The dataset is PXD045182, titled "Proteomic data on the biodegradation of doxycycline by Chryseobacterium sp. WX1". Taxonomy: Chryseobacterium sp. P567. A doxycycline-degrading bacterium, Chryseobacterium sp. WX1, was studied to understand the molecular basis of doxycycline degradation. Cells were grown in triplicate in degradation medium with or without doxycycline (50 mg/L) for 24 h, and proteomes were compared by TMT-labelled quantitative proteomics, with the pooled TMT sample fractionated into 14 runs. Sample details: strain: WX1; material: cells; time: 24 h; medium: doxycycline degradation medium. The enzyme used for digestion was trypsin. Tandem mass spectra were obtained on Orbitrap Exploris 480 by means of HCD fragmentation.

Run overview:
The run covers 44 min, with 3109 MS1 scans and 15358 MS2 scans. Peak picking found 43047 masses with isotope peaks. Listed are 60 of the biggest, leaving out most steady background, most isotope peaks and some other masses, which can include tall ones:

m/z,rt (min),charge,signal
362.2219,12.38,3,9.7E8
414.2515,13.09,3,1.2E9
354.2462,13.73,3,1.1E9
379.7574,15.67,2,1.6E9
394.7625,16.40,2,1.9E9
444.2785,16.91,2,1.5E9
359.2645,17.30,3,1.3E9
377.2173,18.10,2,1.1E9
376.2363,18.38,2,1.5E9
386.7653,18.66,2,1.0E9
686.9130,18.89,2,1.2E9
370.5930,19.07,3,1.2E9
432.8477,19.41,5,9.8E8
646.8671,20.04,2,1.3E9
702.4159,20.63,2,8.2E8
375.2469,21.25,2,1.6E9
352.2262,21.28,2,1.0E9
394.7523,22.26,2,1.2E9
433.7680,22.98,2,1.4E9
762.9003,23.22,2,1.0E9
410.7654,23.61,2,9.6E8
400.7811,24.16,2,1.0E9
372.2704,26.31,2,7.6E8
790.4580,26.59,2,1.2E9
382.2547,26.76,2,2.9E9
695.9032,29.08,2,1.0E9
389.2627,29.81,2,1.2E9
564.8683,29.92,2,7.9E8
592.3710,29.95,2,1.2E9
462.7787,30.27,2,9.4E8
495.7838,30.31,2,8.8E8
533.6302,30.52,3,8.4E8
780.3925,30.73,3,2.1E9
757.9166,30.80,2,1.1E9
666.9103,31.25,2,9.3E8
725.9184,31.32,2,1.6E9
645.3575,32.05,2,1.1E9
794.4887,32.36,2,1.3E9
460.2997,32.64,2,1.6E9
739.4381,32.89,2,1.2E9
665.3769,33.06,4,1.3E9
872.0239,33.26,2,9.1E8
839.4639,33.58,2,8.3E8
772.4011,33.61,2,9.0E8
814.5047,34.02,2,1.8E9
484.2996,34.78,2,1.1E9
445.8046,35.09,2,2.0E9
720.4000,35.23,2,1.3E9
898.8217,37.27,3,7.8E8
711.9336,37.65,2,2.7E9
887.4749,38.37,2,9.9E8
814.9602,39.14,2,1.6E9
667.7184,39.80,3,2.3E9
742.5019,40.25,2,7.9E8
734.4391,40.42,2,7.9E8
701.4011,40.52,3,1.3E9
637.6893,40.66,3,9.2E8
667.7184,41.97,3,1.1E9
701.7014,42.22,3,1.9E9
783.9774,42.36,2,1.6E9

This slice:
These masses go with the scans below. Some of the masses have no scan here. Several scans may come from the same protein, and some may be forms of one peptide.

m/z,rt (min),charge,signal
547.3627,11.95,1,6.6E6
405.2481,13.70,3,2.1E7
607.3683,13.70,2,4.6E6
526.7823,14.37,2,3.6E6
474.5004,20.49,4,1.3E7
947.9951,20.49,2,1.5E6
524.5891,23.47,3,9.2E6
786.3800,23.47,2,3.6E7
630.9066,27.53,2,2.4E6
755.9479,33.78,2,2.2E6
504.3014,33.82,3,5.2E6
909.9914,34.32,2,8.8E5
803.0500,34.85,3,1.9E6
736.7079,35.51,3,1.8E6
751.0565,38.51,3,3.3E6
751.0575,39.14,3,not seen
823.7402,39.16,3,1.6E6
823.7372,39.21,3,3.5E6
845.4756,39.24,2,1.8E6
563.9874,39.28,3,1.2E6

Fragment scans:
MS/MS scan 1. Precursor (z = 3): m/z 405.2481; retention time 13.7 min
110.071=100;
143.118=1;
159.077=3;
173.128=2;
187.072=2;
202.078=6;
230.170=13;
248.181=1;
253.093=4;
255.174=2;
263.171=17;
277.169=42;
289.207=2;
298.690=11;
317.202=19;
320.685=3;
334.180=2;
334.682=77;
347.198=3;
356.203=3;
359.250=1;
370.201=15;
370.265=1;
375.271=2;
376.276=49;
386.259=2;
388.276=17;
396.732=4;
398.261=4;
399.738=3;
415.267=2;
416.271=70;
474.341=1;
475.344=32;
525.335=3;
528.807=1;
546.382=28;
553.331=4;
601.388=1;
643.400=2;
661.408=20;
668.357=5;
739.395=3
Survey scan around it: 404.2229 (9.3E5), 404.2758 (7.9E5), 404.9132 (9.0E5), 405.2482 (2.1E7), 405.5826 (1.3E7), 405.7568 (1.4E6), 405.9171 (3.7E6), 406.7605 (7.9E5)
Matched peaks: y1 376.276, y2 475.344, y3 546.382, y4 661.408, y5^2+ 399.738, b1 317.202, b2 416.271, b3 553.331, b3^2+ 277.169, b4 668.357, b4^2+ 334.682, b5 739.395, b5^2+ 370.201, y1-NH3 359.250, y4-H2O 643.400, b2-H2O 398.261, a1 289.207, a2 388.276, a3 525.335, int(DA-CO) 159.077, int(DA) 187.072, int(HD) 253.093, immonium H 110.071, cleaved tag 230.170
Call: [TMT6plex]-SVHDAVK[TMT6plex]
Chance of being right: 99%
Other contenders: -

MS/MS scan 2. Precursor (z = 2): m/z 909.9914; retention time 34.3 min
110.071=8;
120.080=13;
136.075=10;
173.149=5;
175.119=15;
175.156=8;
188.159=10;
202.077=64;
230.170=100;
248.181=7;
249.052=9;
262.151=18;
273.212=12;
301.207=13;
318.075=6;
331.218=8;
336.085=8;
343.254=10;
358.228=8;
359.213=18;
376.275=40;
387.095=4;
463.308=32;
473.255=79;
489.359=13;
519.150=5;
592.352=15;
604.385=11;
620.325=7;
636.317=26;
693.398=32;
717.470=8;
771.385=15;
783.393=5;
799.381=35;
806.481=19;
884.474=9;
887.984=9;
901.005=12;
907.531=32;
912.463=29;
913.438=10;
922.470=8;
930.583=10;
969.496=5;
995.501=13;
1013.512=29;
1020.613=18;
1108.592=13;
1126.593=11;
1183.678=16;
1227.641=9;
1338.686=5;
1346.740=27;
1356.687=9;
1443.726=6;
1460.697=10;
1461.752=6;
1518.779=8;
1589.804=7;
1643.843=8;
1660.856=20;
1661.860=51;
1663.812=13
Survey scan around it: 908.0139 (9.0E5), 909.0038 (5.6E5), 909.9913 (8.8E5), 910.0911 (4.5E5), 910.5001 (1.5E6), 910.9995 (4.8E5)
Matched peaks: y1 376.275, y2 463.308, y3 592.352, y4 693.398, y5 806.481, y6 907.531, y7 1020.613, y8 1183.678, y9 1346.740, y11 1518.779, b1 301.207, b2 358.228, b3 473.255, b4 636.317, b5 799.381, b6 912.463, b7 1013.512, b8 1126.593, b9 1227.641, b10 1356.687, b11 1443.726, b7-H2O 995.501, b8-H2O 1108.592, b10-H2O 1338.686, a1 273.212, a5 771.385, a6 884.474, immonium Y 136.075, cleaved tag 230.170
Call: [TMT6plex]-AGDYYLTITESK[TMT6plex]
Chance of being right: 90%
Other contenders: -

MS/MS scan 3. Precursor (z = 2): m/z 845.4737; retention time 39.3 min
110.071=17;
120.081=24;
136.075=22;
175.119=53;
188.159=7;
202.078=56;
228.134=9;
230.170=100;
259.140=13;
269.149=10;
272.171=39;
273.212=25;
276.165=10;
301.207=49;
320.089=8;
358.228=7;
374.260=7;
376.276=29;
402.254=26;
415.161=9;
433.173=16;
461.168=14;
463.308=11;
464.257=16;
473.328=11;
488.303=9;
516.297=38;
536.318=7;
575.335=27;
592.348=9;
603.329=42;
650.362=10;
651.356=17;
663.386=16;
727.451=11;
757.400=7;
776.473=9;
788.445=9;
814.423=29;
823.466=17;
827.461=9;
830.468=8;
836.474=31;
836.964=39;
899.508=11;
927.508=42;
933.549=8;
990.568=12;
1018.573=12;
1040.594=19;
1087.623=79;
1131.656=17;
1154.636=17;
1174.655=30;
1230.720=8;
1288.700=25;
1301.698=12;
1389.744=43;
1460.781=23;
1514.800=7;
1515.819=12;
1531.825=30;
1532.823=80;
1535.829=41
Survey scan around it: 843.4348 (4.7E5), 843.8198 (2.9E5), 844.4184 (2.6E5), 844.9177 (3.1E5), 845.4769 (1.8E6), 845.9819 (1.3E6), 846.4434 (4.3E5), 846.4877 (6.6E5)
Matched peaks: y1 175.119, y2 276.165, y4 536.318, y5 650.362, y8 933.549, y9 990.568, y10 1087.623, y11 1174.655, y12 1288.700, y13 1389.744, b1 301.207, b2 402.254, b3 516.297, b4 603.329, b6 757.400, b7 814.423, b8 927.508, b9 1040.594, b10 1154.636, b11 1301.698, y2-NH3 259.140, a1 273.212, a2 374.260, a3 488.303, a4 575.335, a8 899.508, prec-H2O^2+ 836.474, prec-NH3^2+ 836.964, int(IN) 228.134, immonium F 120.081, cleaved tag 230.170
Call: [TMT6plex]-ATNSPGGLINFITR
Chance of being right: 99%
Other contenders: -

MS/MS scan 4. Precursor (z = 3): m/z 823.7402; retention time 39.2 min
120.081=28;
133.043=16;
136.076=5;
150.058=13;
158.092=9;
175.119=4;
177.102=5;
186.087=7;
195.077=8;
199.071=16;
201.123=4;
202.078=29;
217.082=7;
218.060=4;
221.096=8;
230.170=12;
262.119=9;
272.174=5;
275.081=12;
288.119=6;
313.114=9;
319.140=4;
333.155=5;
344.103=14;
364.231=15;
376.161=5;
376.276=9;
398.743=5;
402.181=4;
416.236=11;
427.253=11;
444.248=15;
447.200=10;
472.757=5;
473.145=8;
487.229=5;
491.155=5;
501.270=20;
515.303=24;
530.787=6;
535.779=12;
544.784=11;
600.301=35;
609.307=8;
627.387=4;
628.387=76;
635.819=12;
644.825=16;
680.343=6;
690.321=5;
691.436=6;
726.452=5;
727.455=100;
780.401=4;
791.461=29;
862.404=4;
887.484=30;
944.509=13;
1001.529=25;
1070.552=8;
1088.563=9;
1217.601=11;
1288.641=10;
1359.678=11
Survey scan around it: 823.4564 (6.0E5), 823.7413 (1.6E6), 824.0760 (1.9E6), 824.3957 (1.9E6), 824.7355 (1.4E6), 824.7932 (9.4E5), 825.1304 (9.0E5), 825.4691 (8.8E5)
Matched peaks: y1 150.058, y2 221.096, b2 416.236, b3 515.303, b4 628.387, b5 727.455, b6 887.484, b7 944.509, b8 1001.529, b9 1088.563, b10 1217.601, b11 1288.641, b12 1359.678, b9-H2O 1070.552, int(NA-CO) 158.092, int(NA) 186.087, int(SE-H2O) 199.071, int(VT) 201.123, int(SE) 217.082, int(C[Carbamidomethyl]G) 218.060, int(FN) 262.119, int(C[Carbamidomethyl]GG) 275.081, int(SEA) 288.119, int(GFN) 319.140, int(FNA) 333.155, int(GGFN) 376.161, int(DVIV) 427.253, immonium F 120.081, immonium C(cam) 133.043, cleaved tag 230.170
Call: [TMT6plex]-ADVIVC[Carbamidomethyl]GGSEAAVTASGVGGFNAM
Chance of being right: 99%
Other contenders: -

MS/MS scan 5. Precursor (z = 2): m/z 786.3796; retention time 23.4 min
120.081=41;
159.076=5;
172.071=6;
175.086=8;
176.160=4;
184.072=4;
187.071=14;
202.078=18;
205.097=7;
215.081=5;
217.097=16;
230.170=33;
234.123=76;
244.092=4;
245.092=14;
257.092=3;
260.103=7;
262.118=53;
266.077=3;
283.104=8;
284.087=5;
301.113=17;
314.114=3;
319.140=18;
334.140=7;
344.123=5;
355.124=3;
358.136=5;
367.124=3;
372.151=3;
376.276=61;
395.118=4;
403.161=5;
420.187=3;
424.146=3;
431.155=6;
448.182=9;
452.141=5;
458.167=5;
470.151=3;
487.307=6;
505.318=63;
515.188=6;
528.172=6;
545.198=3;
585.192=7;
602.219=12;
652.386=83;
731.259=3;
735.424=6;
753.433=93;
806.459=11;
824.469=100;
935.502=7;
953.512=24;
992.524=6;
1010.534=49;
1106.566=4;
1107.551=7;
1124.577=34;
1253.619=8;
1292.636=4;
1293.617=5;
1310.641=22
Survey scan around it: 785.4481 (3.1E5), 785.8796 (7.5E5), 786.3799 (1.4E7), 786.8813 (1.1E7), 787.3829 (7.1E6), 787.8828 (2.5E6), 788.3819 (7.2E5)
Matched peaks: y1 376.276, y2 505.318, y3 652.386, y4 753.433, y5 824.469, y6 953.512, y7 1010.534, y8 1124.577, y9 1253.619, y10 1310.641, b2 262.118, b3 319.140, b4 448.182, y2-H2O 487.307, y4-H2O 735.424, y5-H2O 806.459, y6-H2O 935.502, y7-H2O 992.524, y8-H2O 1106.566, y8-NH3 1107.551, y10-H2O 1292.636, y10-NH3 1293.617, b2-NH3 245.092, b4-NH3 431.155, b5-NH3 545.198, b6-NH3 602.219, b7-NH3 731.259, a2 234.123, a4 420.187, int(GE-CO) 159.076, int(NG) 172.071, int(GE) 187.071, int(FG) 205.097, int(EN) 244.092, int(GEN-H2O) 283.104, int(GEN) 301.113, int(FGE) 334.140, int(GENG) 358.136, int(NGEA) 372.151, immonium F 120.081, cleaved tag 230.170
Call: NFGENGEATFEK[TMT6plex]
Chance of being right: 99%
Other contenders: -

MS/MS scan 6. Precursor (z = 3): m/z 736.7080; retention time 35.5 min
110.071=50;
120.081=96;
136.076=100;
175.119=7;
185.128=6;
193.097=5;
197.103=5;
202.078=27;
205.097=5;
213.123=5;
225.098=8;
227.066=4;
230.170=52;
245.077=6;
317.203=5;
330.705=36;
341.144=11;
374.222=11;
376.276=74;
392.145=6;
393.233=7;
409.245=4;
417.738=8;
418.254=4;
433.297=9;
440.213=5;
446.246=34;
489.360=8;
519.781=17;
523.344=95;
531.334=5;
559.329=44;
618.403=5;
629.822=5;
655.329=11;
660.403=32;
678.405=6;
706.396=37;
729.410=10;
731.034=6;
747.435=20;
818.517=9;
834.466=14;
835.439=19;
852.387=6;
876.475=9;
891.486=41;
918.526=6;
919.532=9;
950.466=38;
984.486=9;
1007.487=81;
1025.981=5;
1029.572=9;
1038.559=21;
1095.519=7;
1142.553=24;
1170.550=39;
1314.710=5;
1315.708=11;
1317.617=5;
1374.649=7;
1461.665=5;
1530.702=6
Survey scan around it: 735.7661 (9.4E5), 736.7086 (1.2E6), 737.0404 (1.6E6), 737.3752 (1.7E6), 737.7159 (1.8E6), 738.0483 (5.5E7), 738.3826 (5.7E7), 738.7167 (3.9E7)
Matched peaks: y1 376.276, y2 523.344, y3 660.403, y3^2+ 330.705, y4 747.435, y4^2+ 374.222, y5 834.466, y5^2+ 417.738, y6 891.486, y7 1038.559, y7^2+ 519.781, y9^2+ 629.822, b1 317.203, b2 446.246, b3 559.329, b4 706.396, b5 835.439, b6 950.466, b7 1007.487, b8 1170.550, b9 1317.617, b10 1374.649, b11 1461.665, b12-H2O 1530.702, a2 418.254, a3 531.334, a4 678.405, a8 1142.553, prec-NH3^3+ 731.034, int(SH-CO) 197.103, int(FG) 205.097, int(SH) 225.098, int(ED-H2O) 227.066, int(ED) 245.077, int(FED) 392.145, immonium H 110.071, immonium F 120.081, immonium Y 136.076, cleaved tag 230.170
Call: [TMT6plex]-SELFEDGYFGSSHFK[TMT6plex]
Chance of being right: 99%
Other contenders: -

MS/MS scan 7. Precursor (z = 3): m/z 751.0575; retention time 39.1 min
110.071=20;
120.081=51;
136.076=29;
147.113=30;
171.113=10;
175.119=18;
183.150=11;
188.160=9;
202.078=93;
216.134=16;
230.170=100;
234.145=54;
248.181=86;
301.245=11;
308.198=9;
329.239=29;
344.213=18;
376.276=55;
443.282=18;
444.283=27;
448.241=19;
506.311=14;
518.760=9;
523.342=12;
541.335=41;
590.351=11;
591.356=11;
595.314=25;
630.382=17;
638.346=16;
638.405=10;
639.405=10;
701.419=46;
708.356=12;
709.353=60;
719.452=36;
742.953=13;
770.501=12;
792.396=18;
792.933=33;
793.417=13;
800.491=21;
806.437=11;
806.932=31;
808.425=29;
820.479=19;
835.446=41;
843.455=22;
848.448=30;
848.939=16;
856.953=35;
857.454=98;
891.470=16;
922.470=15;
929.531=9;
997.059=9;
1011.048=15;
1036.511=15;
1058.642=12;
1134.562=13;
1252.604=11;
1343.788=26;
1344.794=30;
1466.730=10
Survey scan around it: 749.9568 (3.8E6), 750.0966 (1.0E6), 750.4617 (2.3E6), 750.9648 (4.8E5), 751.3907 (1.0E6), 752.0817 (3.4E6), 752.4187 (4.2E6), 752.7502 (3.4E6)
Matched peaks: y1 175.119, y4 506.311, y7 792.396, y8 891.470, y11 1134.562, b1 329.239, b4 630.382, b5 701.419, b6 800.491, b7 929.531, a1 301.245, immonium F 120.081, cleaved tag 230.170
Call: [TMT6plex]-VPGFAVETSGGEVGNN[Deamidated]LFAR
Chance of being right: 80%
Other contenders: [TMT6plex]-VPGFAVETSGGEVGN[Deamidated]NLFAR (confidence 20%)

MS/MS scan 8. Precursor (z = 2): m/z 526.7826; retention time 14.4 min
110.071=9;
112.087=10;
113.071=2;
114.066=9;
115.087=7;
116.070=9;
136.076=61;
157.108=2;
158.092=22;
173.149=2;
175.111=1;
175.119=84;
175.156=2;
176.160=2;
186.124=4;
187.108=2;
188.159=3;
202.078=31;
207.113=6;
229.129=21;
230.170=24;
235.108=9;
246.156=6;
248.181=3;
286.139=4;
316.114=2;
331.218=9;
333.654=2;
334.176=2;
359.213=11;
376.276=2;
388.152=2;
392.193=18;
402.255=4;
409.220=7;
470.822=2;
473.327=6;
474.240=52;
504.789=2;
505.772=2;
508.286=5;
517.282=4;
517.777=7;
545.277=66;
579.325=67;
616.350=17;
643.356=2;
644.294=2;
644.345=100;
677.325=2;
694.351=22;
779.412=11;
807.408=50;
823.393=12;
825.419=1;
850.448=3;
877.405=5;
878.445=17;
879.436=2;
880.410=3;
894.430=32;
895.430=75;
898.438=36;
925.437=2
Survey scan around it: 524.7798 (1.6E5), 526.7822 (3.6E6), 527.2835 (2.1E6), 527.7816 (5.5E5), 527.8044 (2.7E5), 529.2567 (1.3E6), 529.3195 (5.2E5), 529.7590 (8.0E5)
Matched peaks: y1 175.119, y2 246.156, y3 409.220, y4 508.286, y5 579.325, y6 694.351, b1 359.213, b2 474.240, b3 545.277, b4 644.345, b5 807.408, b6 878.445, y1-H2O 157.108, y1-NH3 158.092, y2-NH3 229.129, y3-NH3 392.193, y6-NH3 677.325, a1 331.218, a3 517.282, a4 616.350, a5 779.412, a6 850.448, prec-H2O^2+ 517.777, int(YA-CO) 207.113, int(YA) 235.108, int(N[Deamidated]AV) 286.139, int(AVY) 334.176, immonium R-NH3 112.087, immonium Y 136.076, cleaved tag 230.170
Call: [TMT6plex]-EN[Deamidated]AVYAR
Chance of being right: 99%
Other contenders: -

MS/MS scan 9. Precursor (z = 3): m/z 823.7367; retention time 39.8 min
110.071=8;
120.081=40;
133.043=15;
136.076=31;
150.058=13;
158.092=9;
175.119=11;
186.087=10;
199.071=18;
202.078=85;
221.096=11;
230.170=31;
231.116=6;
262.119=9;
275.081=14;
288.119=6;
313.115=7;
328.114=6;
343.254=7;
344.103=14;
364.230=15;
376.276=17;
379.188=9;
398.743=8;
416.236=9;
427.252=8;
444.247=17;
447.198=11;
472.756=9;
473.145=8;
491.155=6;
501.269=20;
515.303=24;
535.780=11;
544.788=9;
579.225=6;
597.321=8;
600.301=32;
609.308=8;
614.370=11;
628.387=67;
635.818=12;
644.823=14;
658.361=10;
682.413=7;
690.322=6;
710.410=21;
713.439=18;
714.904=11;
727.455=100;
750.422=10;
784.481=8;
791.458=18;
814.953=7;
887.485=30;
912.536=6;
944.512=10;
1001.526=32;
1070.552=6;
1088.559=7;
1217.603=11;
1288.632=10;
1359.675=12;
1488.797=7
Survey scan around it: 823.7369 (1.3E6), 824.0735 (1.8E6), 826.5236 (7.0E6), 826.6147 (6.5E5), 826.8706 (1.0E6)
Same precursor as scan 4. The peaks in common include scan 4's b7, b8, b9, b10, b11, b12, y1 and y2.
Matched peaks: y1 150.058, y2 221.096, b2 416.236, b3 515.303, b4 628.387, b5 727.455, b6 887.485, b7 944.512, b8 1001.526, b9 1088.559, b10 1217.603, b11 1288.632, b12 1359.675, y6-NH3 579.225, b9-H2O 1070.552, int(GGF) 262.119, int(C[Carbamidomethyl]GG) 275.081, int(SEA) 288.119, int(DVIV) 427.252, immonium F 120.081, immonium C(cam) 133.043, cleaved tag 230.170
Call: [TMT6plex]-ADVIVC[Carbamidomethyl]GGSEAAVTASGVGGFNAM
Chance of being right: 99%
Other contenders: -

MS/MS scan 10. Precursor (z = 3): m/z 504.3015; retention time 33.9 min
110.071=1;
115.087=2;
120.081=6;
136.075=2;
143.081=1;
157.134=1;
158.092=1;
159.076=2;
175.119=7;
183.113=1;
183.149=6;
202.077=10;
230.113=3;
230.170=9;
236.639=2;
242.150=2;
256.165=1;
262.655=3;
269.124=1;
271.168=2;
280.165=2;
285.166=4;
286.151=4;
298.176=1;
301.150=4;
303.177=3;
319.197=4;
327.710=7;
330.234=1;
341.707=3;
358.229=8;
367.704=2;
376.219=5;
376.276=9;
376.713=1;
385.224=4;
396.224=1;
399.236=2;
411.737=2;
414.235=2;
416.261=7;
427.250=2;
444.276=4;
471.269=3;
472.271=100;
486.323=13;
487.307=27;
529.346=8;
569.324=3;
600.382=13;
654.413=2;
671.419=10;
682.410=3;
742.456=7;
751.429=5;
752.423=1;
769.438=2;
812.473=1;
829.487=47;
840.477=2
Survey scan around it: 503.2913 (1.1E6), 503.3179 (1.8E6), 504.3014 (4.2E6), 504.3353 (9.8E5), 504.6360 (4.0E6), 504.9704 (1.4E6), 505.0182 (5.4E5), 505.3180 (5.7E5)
Matched peaks: y1 175.119, y2 303.177, y3 416.261, y4 529.346, y5 600.382, y6 671.419, y7 742.456, y8 829.487, b1 358.229, b2 472.271, b3 569.324, b4 682.410, b5 769.438, b6 840.477, y1-NH3 158.092, y2-H2O 285.166, y2-NH3 286.151, y3-NH3 399.236, b5-H2O 751.429, a1 330.234, a2 444.276, a4 654.413, int(AA-CO) 115.087, int(AA) 143.081, int(SA) 159.076, int(SAA) 230.113, int(LQ) 242.150, int(AAL) 256.165, int(PIS-H2O) 280.165, int(PIS) 298.176, int(SAAA) 301.150, cleaved tag 230.170
Call: [TMT6plex]-QNPISAAALLQR
Chance of being right: 99%
Other contenders: -

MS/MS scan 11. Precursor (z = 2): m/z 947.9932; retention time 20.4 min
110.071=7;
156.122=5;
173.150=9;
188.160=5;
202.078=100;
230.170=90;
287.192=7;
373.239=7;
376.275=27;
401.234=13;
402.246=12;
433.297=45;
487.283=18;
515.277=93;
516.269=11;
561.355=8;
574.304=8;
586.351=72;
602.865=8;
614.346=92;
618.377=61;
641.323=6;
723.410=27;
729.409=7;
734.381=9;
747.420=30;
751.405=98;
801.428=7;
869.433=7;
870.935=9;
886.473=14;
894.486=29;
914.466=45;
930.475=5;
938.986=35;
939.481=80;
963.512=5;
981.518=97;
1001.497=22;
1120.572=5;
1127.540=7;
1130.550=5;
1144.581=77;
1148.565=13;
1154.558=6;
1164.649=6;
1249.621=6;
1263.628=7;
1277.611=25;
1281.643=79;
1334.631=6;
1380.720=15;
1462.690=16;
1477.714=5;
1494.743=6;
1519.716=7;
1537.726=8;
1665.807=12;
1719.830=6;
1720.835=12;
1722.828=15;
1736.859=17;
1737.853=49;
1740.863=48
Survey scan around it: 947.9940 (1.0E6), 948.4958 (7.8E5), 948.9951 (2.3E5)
Matched peaks: y1 376.275, y2 433.297, y3 561.355, y4 618.377, y5 747.420, y6 894.486, y7 981.518, y8 1144.581, y9 1281.643, y9^2+ 641.323, y10 1380.720, y11 1494.743, b1 287.192, b2 401.234, b3 515.277, b4 614.346, b5 751.405, b6 914.466, b7 1001.497, b8 1148.565, b9 1277.611, b10 1334.631, b11 1462.690, b12 1519.716, y5-H2O 729.409, y7-H2O 963.512, y9-H2O 1263.628, y11-NH3 1477.714, b5-NH3 734.381, b8-H2O 1130.550, a2 373.239, a3 487.283, a4 586.351, a5 723.410, a6 886.473, a8 1120.572, a9 1249.621, prec-H2O^2+ 938.986, prec-NH3^2+ 939.481, immonium H 110.071, cleaved tag 230.170
Call: [TMT6plex]-GNNVHYSFEGQGK[TMT6plex]
Chance of being right: 99%
Other contenders: -

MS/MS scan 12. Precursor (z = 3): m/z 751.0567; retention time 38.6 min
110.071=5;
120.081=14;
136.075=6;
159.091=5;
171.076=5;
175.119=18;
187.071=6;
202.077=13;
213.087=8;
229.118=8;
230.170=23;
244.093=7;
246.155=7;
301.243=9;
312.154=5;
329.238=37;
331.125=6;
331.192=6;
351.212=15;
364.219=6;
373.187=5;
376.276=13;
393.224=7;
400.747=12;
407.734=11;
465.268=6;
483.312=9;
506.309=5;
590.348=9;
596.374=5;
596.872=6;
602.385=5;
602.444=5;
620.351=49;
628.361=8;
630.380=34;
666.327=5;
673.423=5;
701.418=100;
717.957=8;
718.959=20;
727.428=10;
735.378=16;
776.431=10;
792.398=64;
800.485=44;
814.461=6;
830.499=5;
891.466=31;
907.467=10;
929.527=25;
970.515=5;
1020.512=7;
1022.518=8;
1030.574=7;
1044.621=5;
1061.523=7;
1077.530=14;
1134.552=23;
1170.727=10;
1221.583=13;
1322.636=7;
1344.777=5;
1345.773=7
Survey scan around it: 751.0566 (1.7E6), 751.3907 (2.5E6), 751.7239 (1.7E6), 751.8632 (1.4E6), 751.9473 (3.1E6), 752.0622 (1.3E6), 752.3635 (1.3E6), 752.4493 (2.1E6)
Matched peaks: y1 175.119, y2 246.155, y3 393.224, y4 506.309, y5 620.351, y6 735.378, y7 792.398, y8 891.466, y9 1020.512, y10 1077.530, y11 1134.552, y12 1221.583, y13 1322.636, b1 329.238, b3 483.312, b4 630.380, b5 701.418, b6 800.485, b7 929.527, b8 1030.574, a1 301.243, a4 602.385, a5 673.423, int(GE) 187.071, int(VE) 229.118, int(GGE) 244.093, int(SGGE) 331.125, int(PGFA) 373.187, immonium F 120.081, cleaved tag 230.170
Call: [TMT6plex]-VPGFAVETSGGEVGN[Deamidated]NLFAR
Chance of being right: 95%
Other contenders: -

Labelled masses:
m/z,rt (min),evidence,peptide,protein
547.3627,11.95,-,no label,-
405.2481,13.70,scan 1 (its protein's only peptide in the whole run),[TMT6plex]-SVHDAVK[TMT6plex],PASTA domain-containing protein (A0AAD0YWJ0) (rests on one peptide)
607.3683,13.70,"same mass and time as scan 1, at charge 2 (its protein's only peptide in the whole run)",[TMT6plex]-SVHDAVK[TMT6plex],PASTA domain-containing protein (A0AAD0YWJ0) (rests on one peptide)
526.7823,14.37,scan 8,[TMT6plex]-EN[Deamidated]AVYAR,TonB-dependent receptor (A0A411DK81)
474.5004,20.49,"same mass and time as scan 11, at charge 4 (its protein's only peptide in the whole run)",[TMT6plex]-GNNVHYSFEGQGK[TMT6plex],Uncharacterized protein (A0A3G5YWW8) (rests on one peptide)
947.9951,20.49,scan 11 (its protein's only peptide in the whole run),[TMT6plex]-GNNVHYSFEGQGK[TMT6plex],Uncharacterized protein (A0A3G5YWW8) (rests on one peptide)
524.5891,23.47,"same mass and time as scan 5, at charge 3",NFGENGEATFEK[TMT6plex],DNA-binding protein (A0A0N0ZV13)
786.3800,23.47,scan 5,NFGENGEATFEK[TMT6plex],DNA-binding protein (A0A0N0ZV13)
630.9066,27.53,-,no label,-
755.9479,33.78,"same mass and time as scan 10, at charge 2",[TMT6plex]-QNPISAAALLQR,TonB-dependent receptor (A0A411DK81)
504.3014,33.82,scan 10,[TMT6plex]-QNPISAAALLQR,TonB-dependent receptor (A0A411DK81)
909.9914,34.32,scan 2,[TMT6plex]-AGDYYLTITESK[TMT6plex],DNA-binding protein (A0A0N0ZV13)
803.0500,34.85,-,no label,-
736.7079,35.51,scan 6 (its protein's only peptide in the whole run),[TMT6plex]-SELFEDGYFGSSHFK[TMT6plex],priA (rests on one peptide)
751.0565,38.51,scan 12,[TMT6plex]-VPGFAVETSGGEVGN[Deamidated]NLFAR,TonB-dependent receptor (A0A411DK81)
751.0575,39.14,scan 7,[TMT6plex]-VPGFAVETSGGEVGNN[Deamidated]LFAR (site uncertain),TonB-dependent receptor (A0A411DK81)
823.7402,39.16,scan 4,[TMT6plex]-ADVIVC[Carbamidomethyl]GGSEAAVTASGVGGFNAM,fabF
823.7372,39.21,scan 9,[TMT6plex]-ADVIVC[Carbamidomethyl]GGSEAAVTASGVGGFNAM,fabF
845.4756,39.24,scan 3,[TMT6plex]-ATNSPGGLINFITR,TonB-dependent receptor (A0A411DK81)
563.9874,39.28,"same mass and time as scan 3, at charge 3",[TMT6plex]-ATNSPGGLINFITR,TonB-dependent receptor (A0A411DK81)

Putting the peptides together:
- Scans 2 and 5: 2 peptides of DNA-binding protein (AOB46_18945, A0A0N0ZV13, Chryseobacterium indologenes). These scans cover residues 33-44 and 46-57 of its 111 residues.
- Scans 3, 7, 8, 10 and 12: 4 peptides of TonB-dependent receptor (EU348_06015, A0A411DK81, Chryseobacterium indologenes). These scans cover residues 67-98, 154-167 and 573-579 of its 809 residues.